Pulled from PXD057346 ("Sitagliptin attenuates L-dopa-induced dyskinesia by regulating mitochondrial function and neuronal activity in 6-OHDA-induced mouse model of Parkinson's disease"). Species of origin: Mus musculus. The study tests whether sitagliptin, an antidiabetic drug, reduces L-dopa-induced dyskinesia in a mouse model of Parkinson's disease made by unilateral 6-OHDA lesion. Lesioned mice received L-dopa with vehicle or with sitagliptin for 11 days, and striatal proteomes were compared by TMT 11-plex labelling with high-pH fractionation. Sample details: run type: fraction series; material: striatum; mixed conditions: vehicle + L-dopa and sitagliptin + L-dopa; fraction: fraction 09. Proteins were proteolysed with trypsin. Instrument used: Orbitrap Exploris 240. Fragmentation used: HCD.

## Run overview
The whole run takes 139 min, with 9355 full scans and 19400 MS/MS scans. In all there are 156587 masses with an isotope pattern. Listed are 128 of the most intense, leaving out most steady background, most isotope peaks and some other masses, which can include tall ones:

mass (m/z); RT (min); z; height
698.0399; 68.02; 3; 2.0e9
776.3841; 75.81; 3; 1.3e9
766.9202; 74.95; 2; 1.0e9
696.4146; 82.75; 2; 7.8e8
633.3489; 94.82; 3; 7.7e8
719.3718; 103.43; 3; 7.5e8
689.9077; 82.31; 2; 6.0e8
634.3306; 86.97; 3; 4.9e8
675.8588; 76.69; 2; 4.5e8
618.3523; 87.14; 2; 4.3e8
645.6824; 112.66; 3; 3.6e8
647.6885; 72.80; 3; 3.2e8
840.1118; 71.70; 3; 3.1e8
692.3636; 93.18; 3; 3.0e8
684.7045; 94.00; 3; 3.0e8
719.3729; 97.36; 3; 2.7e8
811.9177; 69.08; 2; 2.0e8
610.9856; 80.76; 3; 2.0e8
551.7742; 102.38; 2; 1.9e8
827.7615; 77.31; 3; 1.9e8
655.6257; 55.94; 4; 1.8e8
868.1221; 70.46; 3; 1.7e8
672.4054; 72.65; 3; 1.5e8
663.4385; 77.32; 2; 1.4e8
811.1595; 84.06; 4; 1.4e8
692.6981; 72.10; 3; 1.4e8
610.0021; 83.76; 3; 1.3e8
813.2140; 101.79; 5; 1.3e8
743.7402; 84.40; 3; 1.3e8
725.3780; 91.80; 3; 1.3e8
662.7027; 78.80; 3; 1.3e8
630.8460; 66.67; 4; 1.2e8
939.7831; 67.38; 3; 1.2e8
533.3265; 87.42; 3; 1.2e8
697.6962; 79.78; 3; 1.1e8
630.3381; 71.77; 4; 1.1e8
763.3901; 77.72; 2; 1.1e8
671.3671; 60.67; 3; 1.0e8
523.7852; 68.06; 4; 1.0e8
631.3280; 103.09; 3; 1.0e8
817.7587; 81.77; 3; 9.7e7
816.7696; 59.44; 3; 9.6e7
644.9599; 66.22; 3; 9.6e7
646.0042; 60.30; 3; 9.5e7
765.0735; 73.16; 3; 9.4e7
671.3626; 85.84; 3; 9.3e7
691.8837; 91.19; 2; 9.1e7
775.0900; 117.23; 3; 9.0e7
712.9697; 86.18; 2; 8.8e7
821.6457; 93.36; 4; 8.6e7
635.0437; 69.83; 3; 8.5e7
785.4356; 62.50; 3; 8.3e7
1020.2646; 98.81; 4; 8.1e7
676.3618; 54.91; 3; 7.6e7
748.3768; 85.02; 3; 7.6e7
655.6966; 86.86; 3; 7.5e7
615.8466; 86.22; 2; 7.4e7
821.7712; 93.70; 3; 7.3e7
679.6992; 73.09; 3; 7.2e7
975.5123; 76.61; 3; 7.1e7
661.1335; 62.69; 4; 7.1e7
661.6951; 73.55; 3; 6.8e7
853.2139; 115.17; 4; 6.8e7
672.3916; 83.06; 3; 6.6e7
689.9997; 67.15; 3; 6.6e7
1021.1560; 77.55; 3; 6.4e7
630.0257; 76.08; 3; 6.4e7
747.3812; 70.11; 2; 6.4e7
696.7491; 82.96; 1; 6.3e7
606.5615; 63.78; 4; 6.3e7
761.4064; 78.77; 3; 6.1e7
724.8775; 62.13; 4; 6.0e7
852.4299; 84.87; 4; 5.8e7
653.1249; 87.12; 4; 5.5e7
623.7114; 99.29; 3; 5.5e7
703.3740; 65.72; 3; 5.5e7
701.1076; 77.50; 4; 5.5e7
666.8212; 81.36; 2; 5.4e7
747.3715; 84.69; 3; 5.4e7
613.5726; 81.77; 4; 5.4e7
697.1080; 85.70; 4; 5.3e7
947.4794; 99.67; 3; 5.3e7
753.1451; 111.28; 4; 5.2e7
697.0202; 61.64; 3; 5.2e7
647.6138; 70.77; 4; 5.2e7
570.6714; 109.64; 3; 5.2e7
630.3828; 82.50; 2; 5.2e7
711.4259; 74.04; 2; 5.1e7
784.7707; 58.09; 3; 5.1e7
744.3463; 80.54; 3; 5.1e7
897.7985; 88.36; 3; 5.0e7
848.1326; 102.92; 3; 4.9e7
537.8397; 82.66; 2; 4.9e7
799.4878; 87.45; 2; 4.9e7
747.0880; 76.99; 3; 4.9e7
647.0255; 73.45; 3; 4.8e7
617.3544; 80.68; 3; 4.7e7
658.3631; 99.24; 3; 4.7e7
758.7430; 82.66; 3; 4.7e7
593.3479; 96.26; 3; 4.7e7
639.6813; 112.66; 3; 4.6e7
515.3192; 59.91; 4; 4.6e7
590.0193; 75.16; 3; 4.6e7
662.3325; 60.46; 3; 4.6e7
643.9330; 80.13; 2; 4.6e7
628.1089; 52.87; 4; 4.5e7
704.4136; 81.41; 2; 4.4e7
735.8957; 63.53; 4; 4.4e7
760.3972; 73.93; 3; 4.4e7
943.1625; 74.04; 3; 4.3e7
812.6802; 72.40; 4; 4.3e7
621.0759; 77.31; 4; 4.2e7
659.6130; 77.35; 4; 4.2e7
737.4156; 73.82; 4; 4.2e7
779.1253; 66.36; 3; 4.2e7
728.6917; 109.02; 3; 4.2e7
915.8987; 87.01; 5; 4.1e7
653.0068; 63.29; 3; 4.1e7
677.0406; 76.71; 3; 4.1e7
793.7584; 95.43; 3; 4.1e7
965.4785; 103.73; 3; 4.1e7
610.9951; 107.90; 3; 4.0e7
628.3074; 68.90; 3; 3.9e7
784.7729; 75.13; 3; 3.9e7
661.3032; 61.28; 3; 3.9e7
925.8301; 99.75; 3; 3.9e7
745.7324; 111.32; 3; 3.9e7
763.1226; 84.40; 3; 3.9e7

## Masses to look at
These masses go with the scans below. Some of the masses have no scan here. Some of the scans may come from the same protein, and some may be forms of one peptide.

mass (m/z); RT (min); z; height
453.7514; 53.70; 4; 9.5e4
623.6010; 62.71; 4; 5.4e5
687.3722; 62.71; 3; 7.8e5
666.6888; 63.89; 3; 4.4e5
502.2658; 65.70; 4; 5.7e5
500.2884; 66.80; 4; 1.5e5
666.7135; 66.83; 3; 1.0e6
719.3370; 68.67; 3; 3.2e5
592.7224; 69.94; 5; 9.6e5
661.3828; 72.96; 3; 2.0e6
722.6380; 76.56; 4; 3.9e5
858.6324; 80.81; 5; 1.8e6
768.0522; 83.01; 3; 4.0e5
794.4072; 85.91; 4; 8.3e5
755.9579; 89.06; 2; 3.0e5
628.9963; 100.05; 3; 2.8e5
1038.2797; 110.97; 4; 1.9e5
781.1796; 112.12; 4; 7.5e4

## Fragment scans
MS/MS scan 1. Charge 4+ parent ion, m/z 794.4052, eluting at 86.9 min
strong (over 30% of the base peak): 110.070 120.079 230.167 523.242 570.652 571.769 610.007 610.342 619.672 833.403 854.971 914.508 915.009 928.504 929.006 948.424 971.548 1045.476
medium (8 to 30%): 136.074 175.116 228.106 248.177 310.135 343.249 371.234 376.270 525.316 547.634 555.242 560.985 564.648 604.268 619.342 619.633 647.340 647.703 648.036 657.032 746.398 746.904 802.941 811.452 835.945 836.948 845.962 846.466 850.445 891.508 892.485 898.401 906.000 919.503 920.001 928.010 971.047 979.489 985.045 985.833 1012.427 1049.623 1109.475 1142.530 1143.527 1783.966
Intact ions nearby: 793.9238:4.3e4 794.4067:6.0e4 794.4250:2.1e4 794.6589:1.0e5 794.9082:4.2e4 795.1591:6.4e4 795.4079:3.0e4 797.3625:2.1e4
Fragment matches:
m/z 175.116: y(1)+ +R
m/z 1012.427: y(8)+
m/z 1109.475: y(9)+ +P
m/z 555.242: y(9)++
m/z 343.249: b(1)+ +(tmt)-L
m/z 1049.623: b(5)+
m/z 525.316: b(5)++
m/z 811.452: b(10)++
m/z 854.971: b(11)++ +S
m/z 928.504: b(12)++ +F
m/z 619.342: b(12)+++
m/z 985.045: b(13)++ +I
m/z 657.032: b(13)+++
m/z 371.234: y(3)-CH4SO+
m/z 647.340: y(5)-CH4SO+
m/z 833.403: y(7)-CH4SO+
m/z 948.424: y(8)-CH4SO+
m/z 1045.476: y(9)-CH4SO+
m/z 523.242: y(9)-CH4SO++
m/z 1142.530: y(10)-CH4SO+
m/z 746.398: b(9)-NH3++
m/z 802.941: b(10)-NH3++
m/z 845.962: b(11)-H2O++
m/z 846.466: b(11)-NH3++
m/z 919.503: b(12)-H2O++
m/z 310.135: int PPD
m/z 120.079: Imm-F
m/z 230.167: whole tag
m/z 619.672: b(12)+++ 13C
m/z 746.904: b(9)-NH3++ 13C
m/z 920.001: b(12)-H2O++ 13C
m/z 929.006: b(12)++ 13C
m/z 1143.527: y(10)-CH4SO+ 13C
First choice: (tmt)-LSK(tmt)FDSERSISFIPPDGEFELM(ox)R [90%]
Source protein: AP-2 complex subunit mu (Ap2m1, P84091)

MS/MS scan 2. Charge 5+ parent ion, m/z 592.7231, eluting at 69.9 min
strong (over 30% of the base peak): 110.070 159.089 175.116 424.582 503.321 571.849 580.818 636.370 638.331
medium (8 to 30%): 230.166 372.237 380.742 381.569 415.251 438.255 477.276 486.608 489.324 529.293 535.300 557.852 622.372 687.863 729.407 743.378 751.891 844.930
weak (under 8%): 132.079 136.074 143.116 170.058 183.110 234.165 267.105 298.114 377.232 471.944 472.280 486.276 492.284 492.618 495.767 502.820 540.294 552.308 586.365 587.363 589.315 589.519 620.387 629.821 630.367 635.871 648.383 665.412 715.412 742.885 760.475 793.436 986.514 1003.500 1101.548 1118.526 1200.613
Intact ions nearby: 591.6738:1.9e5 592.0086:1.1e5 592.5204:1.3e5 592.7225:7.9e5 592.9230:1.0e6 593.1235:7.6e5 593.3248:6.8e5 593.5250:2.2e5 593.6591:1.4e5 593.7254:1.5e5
Fragment matches:
m/z 175.116: y(1)+ +R
m/z 760.475: y(4)+ +IK(tmt)D
m/z 380.742: y(4)++
m/z 438.255: y(5)++ +D
m/z 495.767: y(6)++ +D
m/z 552.308: y(7)++ +L
m/z 580.818: y(8)++ +G
m/z 638.331: y(9)++ +N(deam)
m/z 687.863: y(10)++ +V
m/z 751.891: y(11)++ +Q
m/z 844.930: y(12)++ +W
m/z 377.232: b(1)+ +(tmt)-F
m/z 535.300: b(3)+ +TG
m/z 648.383: b(4)+ +I
m/z 503.321: b(5)++ +K(tmt)
m/z 571.849: b(6)++ +H
m/z 381.569: b(6)+++
m/z 636.370: b(7)++ +E
m/z 424.582: b(7)+++
m/z 729.407: b(8)++ +W
m/z 486.608: b(8)+++
m/z 793.436: b(9)++ +Q
m/z 529.293: b(9)+++
m/z 630.367: y(3)-NH3+
m/z 629.821: y(9)-NH3++
m/z 742.885: y(11)-H2O++
m/z 743.378: y(11)-NH3++
m/z 620.387: a(4)+
m/z 589.315: p-NH3^5
m/z 267.105: int HE
m/z 586.365: int DIK(tmt)
m/z 110.070: Imm-H
m/z 159.089: Imm-W
m/z 230.166: whole tag
m/z 589.519: p-NH3^5 13C
First choice: (tmt)-FTGIK(tmt)HEWQVN(deam)GLDDIK(tmt)DR [98%]
Source protein: Cofilin-2 (Cfl2, P45591)

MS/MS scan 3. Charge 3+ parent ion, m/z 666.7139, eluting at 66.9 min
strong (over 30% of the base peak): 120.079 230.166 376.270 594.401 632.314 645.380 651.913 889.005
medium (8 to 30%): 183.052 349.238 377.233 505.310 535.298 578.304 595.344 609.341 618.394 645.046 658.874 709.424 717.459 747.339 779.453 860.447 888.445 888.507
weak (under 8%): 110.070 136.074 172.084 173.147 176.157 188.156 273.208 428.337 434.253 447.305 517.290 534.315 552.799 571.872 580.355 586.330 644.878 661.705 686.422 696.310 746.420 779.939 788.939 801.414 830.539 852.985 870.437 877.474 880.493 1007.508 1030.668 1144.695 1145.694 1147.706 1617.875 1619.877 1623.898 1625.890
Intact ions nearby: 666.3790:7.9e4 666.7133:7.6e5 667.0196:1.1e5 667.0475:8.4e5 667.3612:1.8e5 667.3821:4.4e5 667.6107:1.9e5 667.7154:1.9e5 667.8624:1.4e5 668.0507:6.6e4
Fragment matches:
m/z 376.270: y(1)+ +K(tmt)
m/z 505.310: y(2)+ +E
m/z 618.394: y(3)+ +I
m/z 717.459: y(4)+ +V
m/z 830.539: y(5)+ +I
m/z 594.401: y(6)++ +K(tmt)
m/z 651.913: y(7)++ +D
m/z 709.424: y(8)++ +N(deam)
m/z 377.233: b(1)+ +(tmt)-F
m/z 434.253: b(2)+ +G
m/z 696.310: b(4)+ +M(ox)N(deam)
m/z 517.290: b(3)-CH4SO+
m/z 632.314: b(4)-CH4SO+
m/z 747.339: b(5)-CH4SO+
m/z 349.238: a(1)+
m/z 645.380: p-CH4SO+++
m/z 120.079: Imm-F
m/z 230.166: whole tag
First choice: (tmt)-FGM(ox)N(deam)DK(tmt)IVIEK(tmt) [99%]
Source protein: AP-2 complex subunit mu (Ap2m1, P84091)

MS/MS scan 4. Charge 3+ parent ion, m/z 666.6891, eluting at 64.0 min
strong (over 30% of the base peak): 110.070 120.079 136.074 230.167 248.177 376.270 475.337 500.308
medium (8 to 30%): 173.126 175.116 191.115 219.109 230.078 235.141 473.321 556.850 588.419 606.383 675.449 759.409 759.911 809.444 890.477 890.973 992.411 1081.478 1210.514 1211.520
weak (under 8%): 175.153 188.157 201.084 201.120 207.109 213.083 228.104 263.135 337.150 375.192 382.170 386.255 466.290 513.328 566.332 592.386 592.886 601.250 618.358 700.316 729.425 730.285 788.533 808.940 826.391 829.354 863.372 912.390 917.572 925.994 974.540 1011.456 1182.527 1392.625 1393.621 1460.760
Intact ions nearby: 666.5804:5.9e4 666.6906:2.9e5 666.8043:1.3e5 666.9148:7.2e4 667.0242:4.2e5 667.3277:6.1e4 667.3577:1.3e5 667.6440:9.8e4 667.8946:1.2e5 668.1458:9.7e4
Fragment matches:
m/z 376.270: y(1)+ +K(tmt)
m/z 475.337: y(2)+ +V
m/z 588.419: y(3)+ +L
m/z 675.449: y(4)+ +S
m/z 788.533: y(5)+ +L
m/z 917.572: y(6)+ +E
m/z 759.409: y(11)++
m/z 808.940: y(12)++ +V
m/z 890.477: y(13)++ +Y
m/z 925.994: y(14)++ +A
m/z 219.109: b(2)+ +FA
m/z 382.170: b(3)+ +Y
m/z 1081.478: b(9)+
m/z 1210.514: b(10)+ +E
m/z 386.255: y(5)-NH3++
m/z 1392.625: b(12)-H2O+
m/z 191.115: a(2)+
m/z 1182.527: a(10)+
m/z 173.126: int LS-CO
m/z 201.084: int AE
m/z 201.120: int LS
m/z 235.141: int YV-CO
m/z 263.135: int YV
m/z 120.079: Imm-F
m/z 136.074: Imm-Y
m/z 230.167: whole tag
m/z 759.911: y(11)++ 13C
m/z 809.444: y(12)++ 13C
m/z 890.973: y(13)++ 13C
m/z 1211.520: b(10)+ 13C
m/z 1393.621: b(12)-H2O+ 13C
First choice: FAYVAEREDELSLVK(tmt) [99%]
Source protein: Cytoplasmic protein NCK2 (Nck2, O55033)

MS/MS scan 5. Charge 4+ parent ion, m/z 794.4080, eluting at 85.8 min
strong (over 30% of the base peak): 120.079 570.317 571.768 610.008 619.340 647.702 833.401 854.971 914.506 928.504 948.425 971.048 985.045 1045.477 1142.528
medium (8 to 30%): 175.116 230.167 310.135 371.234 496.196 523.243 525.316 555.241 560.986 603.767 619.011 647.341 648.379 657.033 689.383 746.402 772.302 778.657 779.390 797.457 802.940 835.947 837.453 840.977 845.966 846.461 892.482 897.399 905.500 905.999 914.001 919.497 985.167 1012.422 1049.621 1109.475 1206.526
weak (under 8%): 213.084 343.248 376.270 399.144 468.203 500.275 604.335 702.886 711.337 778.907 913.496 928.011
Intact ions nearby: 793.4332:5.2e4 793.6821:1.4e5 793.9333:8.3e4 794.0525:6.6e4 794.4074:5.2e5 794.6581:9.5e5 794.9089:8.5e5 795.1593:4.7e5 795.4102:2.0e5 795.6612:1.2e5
The same precursor as scan 1. The peaks in common include that scan's b(12)++, b(12)+++, b(13)++, b(13)+++, y(1)+, y(8)+, y(9)+ and y(9)++.
Fragment matches:
m/z 175.116: y(1)+ +R
m/z 711.337: y(5)+
m/z 897.399: y(7)+ +GE
m/z 1012.422: y(8)+ +D
m/z 1109.475: y(9)+ +P
m/z 555.241: y(9)++
m/z 1206.526: y(10)+ +P
m/z 603.767: y(10)++
m/z 343.248: b(1)+ +(tmt)-L
m/z 1049.621: b(5)+
m/z 525.316: b(5)++
m/z 854.971: b(11)++
m/z 570.317: b(11)+++
m/z 928.504: b(12)++ +F
m/z 619.340: b(12)+++
m/z 985.045: b(13)++ +I
m/z 657.033: b(13)+++
m/z 689.383: b(14)+++ +P
m/z 371.234: y(3)-CH4SO+
m/z 500.275: y(4)-CH4SO+
m/z 647.341: y(5)-CH4SO+
m/z 833.401: y(7)-CH4SO+
m/z 948.425: y(8)-CH4SO+
m/z 1045.477: y(9)-CH4SO+
m/z 523.243: y(9)-CH4SO++
m/z 1142.528: y(10)-CH4SO+
m/z 571.768: y(10)-CH4SO++
m/z 702.886: b(8)-NH3++
m/z 746.402: b(9)-NH3++
m/z 802.940: b(10)-NH3++
m/z 845.966: b(11)-H2O++
m/z 846.461: b(11)-NH3++
m/z 919.497: b(12)-H2O++
m/z 213.084: int PD
m/z 310.135: int PPD
m/z 399.144: int PDGE
m/z 496.196: int PPDGE
m/z 120.079: Imm-F
m/z 230.167: whole tag
First choice: (tmt)-LSK(tmt)FDSERSISFIPPDGEFELM(ox)R [90%]
Source protein: AP-2 complex subunit mu (Ap2m1, P84091)

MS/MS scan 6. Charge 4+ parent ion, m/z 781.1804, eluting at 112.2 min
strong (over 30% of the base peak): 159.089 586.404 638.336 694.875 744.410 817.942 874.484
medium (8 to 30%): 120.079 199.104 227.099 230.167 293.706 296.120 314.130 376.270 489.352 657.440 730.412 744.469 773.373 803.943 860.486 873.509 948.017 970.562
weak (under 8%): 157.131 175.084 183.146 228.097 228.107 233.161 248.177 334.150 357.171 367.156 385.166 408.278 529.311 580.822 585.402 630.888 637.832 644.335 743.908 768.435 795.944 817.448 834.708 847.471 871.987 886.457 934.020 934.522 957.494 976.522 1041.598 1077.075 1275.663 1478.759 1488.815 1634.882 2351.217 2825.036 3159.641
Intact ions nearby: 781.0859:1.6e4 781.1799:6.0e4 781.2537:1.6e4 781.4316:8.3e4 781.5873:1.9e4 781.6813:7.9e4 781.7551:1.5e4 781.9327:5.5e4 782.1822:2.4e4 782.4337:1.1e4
Fragment matches:
m/z 376.270: y(1)+ +K(tmt)
m/z 489.352: y(2)+ +L
m/z 586.404: y(3)+ +P
m/z 293.706: y(3)++
m/z 657.440: y(4)+ +A
m/z 744.469: y(5)+ +S
m/z 873.509: y(6)+ +E
m/z 970.562: y(7)+ +P
m/z 1041.598: y(8)+ +A
m/z 580.822: b(5)++
m/z 1275.663: b(6)+ +D
m/z 638.336: b(6)++
m/z 694.875: b(7)++ +L
m/z 744.410: b(8)++ +V
m/z 1634.882: b(9)+ +F
m/z 817.942: b(9)++
m/z 874.484: b(10)++ +I
m/z 948.017: b(11)++ +F
m/z 199.104: int PE-CO
m/z 227.099: int PE
m/z 296.120: int PES-H2O
m/z 314.130: int PES
m/z 334.150: int FW
m/z 385.166: int APES
m/z 120.079: Imm-F
m/z 159.089: Imm-W
m/z 230.167: whole tag
First choice: (tmt)-ESK(succ)K(tmt)EDLVFIFWAPESAPLK(tmt) [65%]
Source protein: Cofilin-2 (Cfl2, P45591), if the peptide is right

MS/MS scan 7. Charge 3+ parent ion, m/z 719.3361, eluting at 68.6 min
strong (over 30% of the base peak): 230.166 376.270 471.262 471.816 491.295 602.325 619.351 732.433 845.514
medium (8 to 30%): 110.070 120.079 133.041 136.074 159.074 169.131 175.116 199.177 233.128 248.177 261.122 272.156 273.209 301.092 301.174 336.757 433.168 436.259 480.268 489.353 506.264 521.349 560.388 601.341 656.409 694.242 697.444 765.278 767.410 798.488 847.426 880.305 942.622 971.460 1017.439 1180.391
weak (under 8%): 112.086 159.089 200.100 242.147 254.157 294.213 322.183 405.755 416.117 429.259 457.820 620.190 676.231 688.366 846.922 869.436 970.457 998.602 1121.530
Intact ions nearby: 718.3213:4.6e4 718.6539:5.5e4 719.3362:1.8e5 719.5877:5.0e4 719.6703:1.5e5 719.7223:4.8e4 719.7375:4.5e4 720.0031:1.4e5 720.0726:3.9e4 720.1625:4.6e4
Fragment matches:
m/z 376.270: y(1)+ +K(tmt)
m/z 491.295: y(2)+ +D
m/z 619.351: y(3)+ +Q
m/z 732.433: y(4)+ +L
m/z 845.514: y(5)+ +L
m/z 261.122: b(2)+ +M(ox)L
m/z 433.168: b(4)+ +GD
m/z 694.242: b(6)+ +TC(cam)
m/z 765.278: b(7)+ +A
m/z 880.305: b(8)+ +D
m/z 601.341: y(3)-H2O+
m/z 602.325: y(3)-NH3+
m/z 301.174: y(3)-H2O++
m/z 676.231: b(6)-H2O+
m/z 1180.391: b(11)-H2O+
m/z 233.128: a(2)+
m/z 159.074: int GT
m/z 242.147: int LQ
m/z 272.156: int GTI
m/z 133.041: Imm-C(cam)
m/z 230.166: whole tag
First choice: M(ox)LGDTC(cam)ADC(cam)GTILLQDK(tmt) [99%]
Source protein: Protein ZNRD2 (Znrd2, P56873)

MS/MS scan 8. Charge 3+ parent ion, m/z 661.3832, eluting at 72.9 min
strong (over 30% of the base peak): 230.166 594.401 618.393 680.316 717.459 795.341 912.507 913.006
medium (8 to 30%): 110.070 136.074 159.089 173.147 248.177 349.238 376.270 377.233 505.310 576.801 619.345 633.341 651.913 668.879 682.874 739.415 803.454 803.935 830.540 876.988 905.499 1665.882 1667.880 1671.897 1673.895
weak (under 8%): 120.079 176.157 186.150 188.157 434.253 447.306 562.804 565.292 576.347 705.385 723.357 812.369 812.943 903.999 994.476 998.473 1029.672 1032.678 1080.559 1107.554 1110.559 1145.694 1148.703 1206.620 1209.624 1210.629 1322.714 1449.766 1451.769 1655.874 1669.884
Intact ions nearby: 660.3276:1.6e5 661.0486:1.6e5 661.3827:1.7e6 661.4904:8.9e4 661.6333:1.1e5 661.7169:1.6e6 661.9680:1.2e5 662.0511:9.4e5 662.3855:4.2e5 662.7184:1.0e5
Compared with scan 3, the neutral mass is about 15.99 Da lighter. Shared peaks include that scan's b(2)+, y(1)+, y(2)+, y(3)+, y(4)+, y(5)+, y(6)++ and y(7)++. Moved by the same mass: that scan's b(4)+ to 680.316.
Fragment matches:
m/z 376.270: y(1)+ +K(tmt)
m/z 505.310: y(2)+ +E
m/z 618.393: y(3)+ +I
m/z 717.459: y(4)+ +V
m/z 830.540: y(5)+ +I
m/z 594.401: y(6)++ +K(tmt)
m/z 651.913: y(7)++ +D
m/z 803.454: y(10)++ +GMN(deam)
m/z 377.233: b(1)+ +(tmt)-F
m/z 434.253: b(2)+ +G
m/z 565.292: b(3)+ +M
m/z 680.316: b(4)+ +N(deam)
m/z 795.341: b(5)+ +D
m/z 576.801: b(6)++ +K(tmt)
m/z 633.341: b(7)++ +I
m/z 682.874: b(8)++ +V
m/z 739.415: b(9)++ +I
m/z 803.935: b(10)++ +E
m/z 349.238: a(1)+
m/z 120.079: Imm-F
m/z 230.166: whole tag
First choice: (tmt)-FGMN(deam)DK(tmt)IVIEK(tmt) [99%]
Source protein: AP-2 complex subunit mu (Ap2m1, P84091)

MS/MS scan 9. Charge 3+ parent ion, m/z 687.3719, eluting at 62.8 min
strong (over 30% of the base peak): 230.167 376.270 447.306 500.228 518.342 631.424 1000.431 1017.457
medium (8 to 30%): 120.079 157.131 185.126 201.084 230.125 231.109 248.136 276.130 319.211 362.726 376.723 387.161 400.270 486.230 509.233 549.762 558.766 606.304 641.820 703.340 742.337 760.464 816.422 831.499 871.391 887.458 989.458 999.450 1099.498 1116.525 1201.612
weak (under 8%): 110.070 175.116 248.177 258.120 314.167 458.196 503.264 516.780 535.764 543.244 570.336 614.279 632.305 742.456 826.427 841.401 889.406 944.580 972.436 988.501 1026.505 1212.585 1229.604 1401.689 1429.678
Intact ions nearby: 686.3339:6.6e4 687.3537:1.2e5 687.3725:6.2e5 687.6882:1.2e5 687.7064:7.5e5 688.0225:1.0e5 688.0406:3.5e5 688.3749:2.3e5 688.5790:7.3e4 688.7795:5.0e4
Fragment matches:
m/z 376.270: y(1)+ +K(tmt)
m/z 447.306: y(2)+ +A
m/z 518.342: y(3)+ +A
m/z 631.424: y(4)+ +L
m/z 760.464: y(5)+ +E
m/z 831.499: y(6)+ +A
m/z 944.580: y(7)+ +L
m/z 276.130: b(2)+ +QF
m/z 1017.457: b(8)+
m/z 509.233: b(8)++
m/z 1116.525: b(9)+ +V
m/z 558.766: b(9)++
m/z 1229.604: b(10)+ +L
m/z 1429.678: b(12)+ +AE
m/z 742.456: y(5)-H2O+
m/z 258.120: b(2)-H2O+
m/z 387.161: b(3)-NH3+
m/z 458.196: b(4)-NH3+
m/z 871.391: b(7)-NH3+
m/z 999.450: b(8)-H2O+
m/z 1000.431: b(8)-NH3+
m/z 500.228: b(8)-H2O++
m/z 1099.498: b(9)-NH3+
m/z 549.762: b(9)-H2O++
m/z 1212.585: b(10)-NH3+
m/z 606.304: b(10)-H2O++
m/z 641.820: b(11)-H2O++
m/z 248.136: a(2)+
m/z 989.458: a(8)+
m/z 1201.612: a(10)+
m/z 1401.689: a(12)+
m/z 157.131: int LA-CO
m/z 185.126: int LA
m/z 201.084: int AE
m/z 314.167: int LAE
m/z 543.244: int ERQE
m/z 120.079: Imm-F
m/z 230.167: whole tag
First choice: QFQAERQEVLAELAAK(tmt) [99%]
Source protein: Alanine aminotransferase 1 (Gpt, Q8QZR5)

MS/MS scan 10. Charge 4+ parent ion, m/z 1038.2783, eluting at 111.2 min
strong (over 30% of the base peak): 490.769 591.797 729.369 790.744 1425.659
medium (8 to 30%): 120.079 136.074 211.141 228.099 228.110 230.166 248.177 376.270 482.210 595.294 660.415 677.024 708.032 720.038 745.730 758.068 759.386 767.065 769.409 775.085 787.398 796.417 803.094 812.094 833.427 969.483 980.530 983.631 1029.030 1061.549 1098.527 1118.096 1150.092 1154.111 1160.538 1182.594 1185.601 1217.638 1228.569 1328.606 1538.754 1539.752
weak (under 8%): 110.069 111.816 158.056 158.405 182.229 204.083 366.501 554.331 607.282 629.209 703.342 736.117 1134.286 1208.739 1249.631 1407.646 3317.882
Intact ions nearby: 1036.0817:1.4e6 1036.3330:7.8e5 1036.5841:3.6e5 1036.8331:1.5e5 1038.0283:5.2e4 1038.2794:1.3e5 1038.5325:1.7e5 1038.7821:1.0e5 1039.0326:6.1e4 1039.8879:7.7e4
Fragment matches:
m/z 482.210: y(3)+ +C(cam)FR
m/z 595.294: y(4)+ +L
m/z 969.483: y(7)+ +NFL
m/z 1098.527: y(8)+ +E
m/z 1328.606: y(10)+ +TE
m/z 1425.659: y(11)+ +P
m/z 1538.754: y(12)+ +L
m/z 980.530: b(4)+
m/z 490.769: b(4)++
m/z 1182.594: b(6)+ +SD
m/z 591.797: b(6)++
m/z 1029.030: b(12)++
m/z 729.369: b(13)+++ +E
m/z 1150.092: b(14)++ +L
m/z 767.065: b(14)+++
m/z 790.744: b(15)+++ +A
m/z 1249.631: b(16)++ +Q
m/z 833.427: b(16)+++
m/z 1185.601: b(25)+++
m/z 1407.646: y(11)-H2O+
m/z 211.141: int LP
m/z 120.079: Imm-F
m/z 136.074: Imm-Y
m/z 230.166: whole tag
m/z 1539.752: y(12)+ 13C
First choice: (tmt)-YDK(tmt)N(deam)SDGK(tmt)IEM(ox)AELAQILPTEENFLLC(cam)FR picked at isotope +1 [90%]
Source protein: Calretinin (Calb2, Q08331)

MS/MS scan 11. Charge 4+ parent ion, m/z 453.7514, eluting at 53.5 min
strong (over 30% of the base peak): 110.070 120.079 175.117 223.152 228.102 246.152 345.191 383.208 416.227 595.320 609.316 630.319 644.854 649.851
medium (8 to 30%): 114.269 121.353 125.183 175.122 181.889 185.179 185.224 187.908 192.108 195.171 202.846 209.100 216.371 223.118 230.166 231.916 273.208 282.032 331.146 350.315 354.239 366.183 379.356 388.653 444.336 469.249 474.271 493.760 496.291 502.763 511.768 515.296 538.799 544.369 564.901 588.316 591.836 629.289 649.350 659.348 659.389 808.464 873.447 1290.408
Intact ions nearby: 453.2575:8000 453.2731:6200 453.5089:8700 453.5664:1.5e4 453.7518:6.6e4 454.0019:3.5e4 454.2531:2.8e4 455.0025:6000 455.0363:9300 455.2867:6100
Fragment matches:
m/z 175.117: y(1)+ +R
m/z 246.152: y(2)+ +A
m/z 383.208: y(3)+ +H
m/z 192.108: y(3)++
m/z 496.291: y(4)+ +I
m/z 808.464: y(7)+ +VNV
m/z 591.836: y(10)++ +AFR
m/z 649.350: y(11)++ +D
m/z 345.191: b(1)+ +(tmt)-N(deam)
m/z 416.227: b(2)+ +A
m/z 515.296: b(3)+ +V
m/z 630.319: b(4)+ +D
m/z 502.763: b(7)++ +AFR
m/z 609.316: b(9)++ +VN
m/z 366.183: y(3)-NH3+
m/z 474.271: y(8)-NH3++
m/z 493.760: b(7)-H2O++
m/z 649.851: b(10)-H2O++
m/z 209.100: int HA
m/z 110.070: Imm-H
m/z 120.079: Imm-F
m/z 230.166: whole tag
First choice: (tmt)-N(deam)AVDAFRVNVIHAR [99%]
Source protein: AP-2 complex subunit mu (Ap2m1, P84091)

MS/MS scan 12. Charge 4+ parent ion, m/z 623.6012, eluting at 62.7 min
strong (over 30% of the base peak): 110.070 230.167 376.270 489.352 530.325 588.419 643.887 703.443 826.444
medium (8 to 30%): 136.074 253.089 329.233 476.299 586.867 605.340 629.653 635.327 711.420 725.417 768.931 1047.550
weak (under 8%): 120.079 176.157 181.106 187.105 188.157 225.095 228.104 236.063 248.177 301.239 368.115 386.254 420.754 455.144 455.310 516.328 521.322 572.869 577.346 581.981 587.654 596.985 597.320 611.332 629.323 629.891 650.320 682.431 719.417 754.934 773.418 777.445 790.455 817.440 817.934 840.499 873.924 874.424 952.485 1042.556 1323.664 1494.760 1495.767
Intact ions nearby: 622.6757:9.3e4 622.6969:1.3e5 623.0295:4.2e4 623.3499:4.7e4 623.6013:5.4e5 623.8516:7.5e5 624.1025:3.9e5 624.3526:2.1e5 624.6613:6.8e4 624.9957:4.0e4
Fragment matches:
m/z 376.270: y(1)+ +K(tmt)
m/z 489.352: y(2)+ +I
m/z 588.419: y(3)+ +V
m/z 703.443: y(4)+ +D
m/z 840.499: y(5)+ +H
m/z 420.754: y(5)++
m/z 1042.556: y(7)+ +SD
m/z 329.233: b(1)+ +(tmt)-V
m/z 476.299: b(2)+ +F
m/z 605.340: b(3)+ +E
m/z 530.325: b(5)++ +PK(tmt)
m/z 586.867: b(6)++ +L
m/z 643.887: b(7)++ +N
m/z 725.417: b(8)++ +Y
m/z 768.931: b(9)++ +S
m/z 826.444: b(10)++ +D
m/z 596.985: b(11)+++ +H
m/z 952.485: b(12)++ +D
m/z 635.327: b(12)+++
m/z 521.322: b(5)-H2O++
m/z 817.440: b(10)-H2O++
m/z 817.934: b(10)-NH3++
m/z 301.239: a(1)+
m/z 577.346: a(3)+
m/z 225.095: int DH-CO
m/z 253.089: int DH
m/z 368.115: int DHD
m/z 455.144: int SDHD
m/z 455.310: int PK(tmt)
m/z 682.431: int PK(tmt)LN
m/z 110.070: Imm-H
m/z 120.079: Imm-F
m/z 136.074: Imm-Y
m/z 230.167: whole tag
m/z 597.320: b(11)+++ 13C
First choice: (tmt)-VFEPK(tmt)LNYSDHDVIK(tmt) [99%]
Source protein: AP-2 complex subunit mu (Ap2m1, P84091)

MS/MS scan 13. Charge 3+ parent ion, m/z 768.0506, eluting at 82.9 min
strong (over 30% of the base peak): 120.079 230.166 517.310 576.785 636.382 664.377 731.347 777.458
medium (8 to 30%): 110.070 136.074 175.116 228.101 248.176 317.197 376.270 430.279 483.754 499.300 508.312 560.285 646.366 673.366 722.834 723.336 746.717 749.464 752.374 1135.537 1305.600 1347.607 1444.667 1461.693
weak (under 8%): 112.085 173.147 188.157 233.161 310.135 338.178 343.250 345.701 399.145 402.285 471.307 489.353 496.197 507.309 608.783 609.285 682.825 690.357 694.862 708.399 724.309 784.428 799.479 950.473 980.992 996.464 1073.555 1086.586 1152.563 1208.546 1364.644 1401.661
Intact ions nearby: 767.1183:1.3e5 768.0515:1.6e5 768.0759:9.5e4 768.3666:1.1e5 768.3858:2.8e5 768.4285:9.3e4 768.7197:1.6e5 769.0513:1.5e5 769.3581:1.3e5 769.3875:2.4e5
Fragment matches:
m/z 175.116: y(1)+ +R
m/z 338.178: y(2)+ +Y
m/z 608.783: y(9)++
m/z 317.197: b(1)+ +(tmt)-S
m/z 430.279: b(2)+ +I
m/z 517.310: b(3)+ +S
m/z 664.377: b(4)+ +F
m/z 777.458: b(5)+ +I
m/z 1086.586: b(8)+ +PPD
m/z 1152.563: y(9)-CH4SO+
m/z 576.785: y(9)-CH4SO++
m/z 1364.644: y(11)-CH4SO+
m/z 1461.693: y(12)-CH4SO+
m/z 499.300: b(3)-H2O+
m/z 646.366: b(4)-H2O+
m/z 402.285: a(2)+
m/z 636.382: a(4)+
m/z 749.464: a(5)+
m/z 746.717: p-CH4SO+++
m/z 310.135: int PPD
m/z 399.145: int PDGE
m/z 496.197: int PPDGE
m/z 112.085: Imm-R-NH3
m/z 120.079: Imm-F
m/z 136.074: Imm-Y
m/z 230.166: whole tag
m/z 609.285: y(9)++ 13C
First choice: (tmt)-SISFIPPDGEFELM(ox)RYR [99%]
Source protein: AP-2 complex subunit mu (Ap2m1, P84091)

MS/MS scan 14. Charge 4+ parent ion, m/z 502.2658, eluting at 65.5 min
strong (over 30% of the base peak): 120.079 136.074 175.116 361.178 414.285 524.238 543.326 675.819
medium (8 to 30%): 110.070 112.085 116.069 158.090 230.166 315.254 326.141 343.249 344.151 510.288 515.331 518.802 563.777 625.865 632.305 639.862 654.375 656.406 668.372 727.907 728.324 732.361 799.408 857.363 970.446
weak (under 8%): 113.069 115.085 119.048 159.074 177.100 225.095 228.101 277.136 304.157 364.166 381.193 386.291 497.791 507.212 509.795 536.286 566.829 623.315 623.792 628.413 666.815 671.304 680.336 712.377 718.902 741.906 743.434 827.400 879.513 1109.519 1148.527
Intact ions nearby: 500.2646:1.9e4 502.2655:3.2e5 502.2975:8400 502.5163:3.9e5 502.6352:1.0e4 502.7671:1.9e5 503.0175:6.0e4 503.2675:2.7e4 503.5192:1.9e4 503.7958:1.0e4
Fragment matches:
m/z 175.116: y(1)+ +R
m/z 304.157: y(2)+ +E
m/z 361.178: y(3)+ +G
m/z 524.238: y(4)+ +Y
m/z 671.304: y(5)+ +F
m/z 728.324: y(6)+ +G
m/z 857.363: y(7)+ +E
m/z 970.446: y(8)+ +L
m/z 563.777: y(9)++ +R
m/z 632.305: y(10)++ +H
m/z 675.819: y(11)++ +S
m/z 732.361: y(12)++ +I
m/z 343.249: b(1)+ +(tmt)-L
m/z 414.285: b(2)+ +A
m/z 543.326: b(3)+ +E
m/z 656.406: b(4)+ +I
m/z 743.434: b(5)+ +S
m/z 518.802: b(7)++ +HR
m/z 639.862: b(9)++ +LE
m/z 668.372: b(10)++ +G
m/z 741.906: b(11)++ +F
m/z 158.090: y(1)-NH3+
m/z 344.151: y(3)-NH3+
m/z 507.212: y(4)-NH3+
m/z 1109.519: y(9)-NH3+
m/z 623.792: y(10)-NH3++
m/z 666.815: y(11)-H2O++
m/z 509.795: b(7)-H2O++
m/z 510.288: b(7)-NH3++
m/z 566.829: b(8)-NH3++
m/z 315.254: a(1)+
m/z 386.291: a(2)+
m/z 515.331: a(3)+
m/z 628.413: a(4)+
m/z 225.095: int SH
m/z 381.193: int SHR
m/z 536.286: int HRLE
m/z 110.070: Imm-H
m/z 112.085: Imm-R-NH3
m/z 120.079: Imm-F
m/z 136.074: Imm-Y
m/z 230.166: whole tag
First choice: (tmt)-LAEISHRLEGFYGER [99%]
Source protein: Dedicator of cytokinesis protein 7 (Dock7, Q8R1A4)

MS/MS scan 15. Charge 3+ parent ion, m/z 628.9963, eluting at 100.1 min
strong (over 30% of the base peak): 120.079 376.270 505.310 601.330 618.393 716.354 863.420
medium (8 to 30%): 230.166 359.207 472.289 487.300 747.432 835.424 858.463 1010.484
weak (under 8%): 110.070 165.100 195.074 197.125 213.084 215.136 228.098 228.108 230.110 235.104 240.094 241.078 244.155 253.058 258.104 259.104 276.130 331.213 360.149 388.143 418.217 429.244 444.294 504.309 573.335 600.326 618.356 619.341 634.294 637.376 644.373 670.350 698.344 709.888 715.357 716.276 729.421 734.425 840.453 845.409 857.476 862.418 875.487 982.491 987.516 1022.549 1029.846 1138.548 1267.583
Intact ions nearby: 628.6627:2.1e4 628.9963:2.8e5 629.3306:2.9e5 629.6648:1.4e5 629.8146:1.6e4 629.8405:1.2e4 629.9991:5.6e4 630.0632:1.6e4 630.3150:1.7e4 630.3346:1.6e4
Fragment matches:
m/z 376.270: y(1)+ +K(tmt)
m/z 505.310: y(2)+ +E
m/z 618.393: y(3)+ +L
m/z 747.432: y(4)+ +E
m/z 875.487: y(5)+ +Q
m/z 1022.549: y(6)+ +F
m/z 359.207: b(1)+ +(tmt)-E
m/z 472.289: b(2)+ +L
m/z 601.330: b(3)+ +E
m/z 716.354: b(4)+ +N(deam)
m/z 863.420: b(5)+ +F
m/z 1010.484: b(6)+ +F
m/z 1138.548: b(7)+ +Q
m/z 1267.583: b(8)+ +E
m/z 487.300: y(2)-H2O+
m/z 244.155: y(2)-H2O++
m/z 729.421: y(4)-H2O+
m/z 857.476: y(5)-H2O+
m/z 858.463: y(5)-NH3+
m/z 429.244: y(5)-H2O++
m/z 698.344: b(4)-H2O+
m/z 845.409: b(5)-H2O+
m/z 331.213: a(1)+
m/z 444.294: a(2)+
m/z 573.335: a(3)+
m/z 835.424: a(5)+
m/z 982.491: a(6)+
m/z 230.110: int QE-CO
m/z 240.094: int QE-H2O
m/z 258.104: int QE
m/z 276.130: int FQ
m/z 120.079: Imm-F
m/z 230.166: whole tag
First choice: (tmt)-ELEN(deam)FFQELEK(tmt) [99%]
Source protein: Calretinin (Calb2, Q08331)

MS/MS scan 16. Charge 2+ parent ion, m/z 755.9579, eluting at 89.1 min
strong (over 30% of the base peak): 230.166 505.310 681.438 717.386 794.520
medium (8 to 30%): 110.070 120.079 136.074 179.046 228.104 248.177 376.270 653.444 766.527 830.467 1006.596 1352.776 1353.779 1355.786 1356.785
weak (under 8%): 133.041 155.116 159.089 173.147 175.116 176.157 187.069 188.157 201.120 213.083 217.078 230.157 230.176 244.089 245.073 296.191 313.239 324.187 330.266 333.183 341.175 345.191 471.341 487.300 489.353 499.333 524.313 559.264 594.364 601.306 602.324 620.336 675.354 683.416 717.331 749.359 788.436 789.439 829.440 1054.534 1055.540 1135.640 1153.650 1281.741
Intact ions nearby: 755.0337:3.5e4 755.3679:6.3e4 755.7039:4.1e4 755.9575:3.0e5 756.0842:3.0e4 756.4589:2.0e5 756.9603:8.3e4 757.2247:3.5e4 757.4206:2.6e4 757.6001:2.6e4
Fragment matches: no ion series assigned
First choice: none found

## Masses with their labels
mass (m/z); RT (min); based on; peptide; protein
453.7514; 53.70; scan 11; (tmt)-N(deam)AVDAFRVNVIHAR; Ap2m1
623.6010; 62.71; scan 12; (tmt)-VFEPK(tmt)LNYSDHDVIK(tmt); Ap2m1
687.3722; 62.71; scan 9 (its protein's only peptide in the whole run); QFQAERQEVLAELAAK(tmt); Gpt (rests on one peptide)
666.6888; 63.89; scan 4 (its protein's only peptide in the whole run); FAYVAEREDELSLVK(tmt); Nck2 (rests on one peptide)
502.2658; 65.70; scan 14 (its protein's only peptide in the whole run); (tmt)-LAEISHRLEGFYGER; Dock7 (rests on one peptide)
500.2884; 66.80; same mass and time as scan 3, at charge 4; (tmt)-FGM(ox)N(deam)DK(tmt)IVIEK(tmt); Ap2m1
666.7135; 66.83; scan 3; (tmt)-FGM(ox)N(deam)DK(tmt)IVIEK(tmt); Ap2m1
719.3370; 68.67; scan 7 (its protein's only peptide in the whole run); M(ox)LGDTC(cam)ADC(cam)GTILLQDK(tmt); Znrd2 (rests on one peptide)
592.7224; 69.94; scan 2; (tmt)-FTGIK(tmt)HEWQVN(deam)GLDDIK(tmt)DR; Cfl2
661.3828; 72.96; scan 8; (tmt)-FGMN(deam)DK(tmt)IVIEK(tmt); Ap2m1
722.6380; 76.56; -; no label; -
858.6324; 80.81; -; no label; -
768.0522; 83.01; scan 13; (tmt)-SISFIPPDGEFELM(ox)RYR; Ap2m1
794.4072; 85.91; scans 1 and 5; (tmt)-LSK(tmt)FDSERSISFIPPDGEFELM(ox)R; Ap2m1
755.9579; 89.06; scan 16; no label; -
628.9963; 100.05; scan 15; (tmt)-ELEN(deam)FFQELEK(tmt); Calb2
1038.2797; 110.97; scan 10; (tmt)-YDK(tmt)N(deam)SDGK(tmt)IEM(ox)AELAQILPTEENFLLC(cam)FR picked at isotope +1; Calb2
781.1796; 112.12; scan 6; (tmt)-ESK(succ)K(tmt)EDLVFIFWAPESAPLK(tmt) (uncertain); Cfl2, if the peptide is right

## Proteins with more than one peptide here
- Scans 1, 3, 5, 8, 11, 12 and 13: 5 peptides of AP-2 complex subunit mu (Ap2m1, P84091). These scans cover residues 27-40, 214-224, 254-278 and 406-420 of its 435 residues.
- Scans 10 and 15: 2 peptides of Calretinin (Calb2, Q08331). These scans cover residues 40-50 and 75-103 of its 271 residues.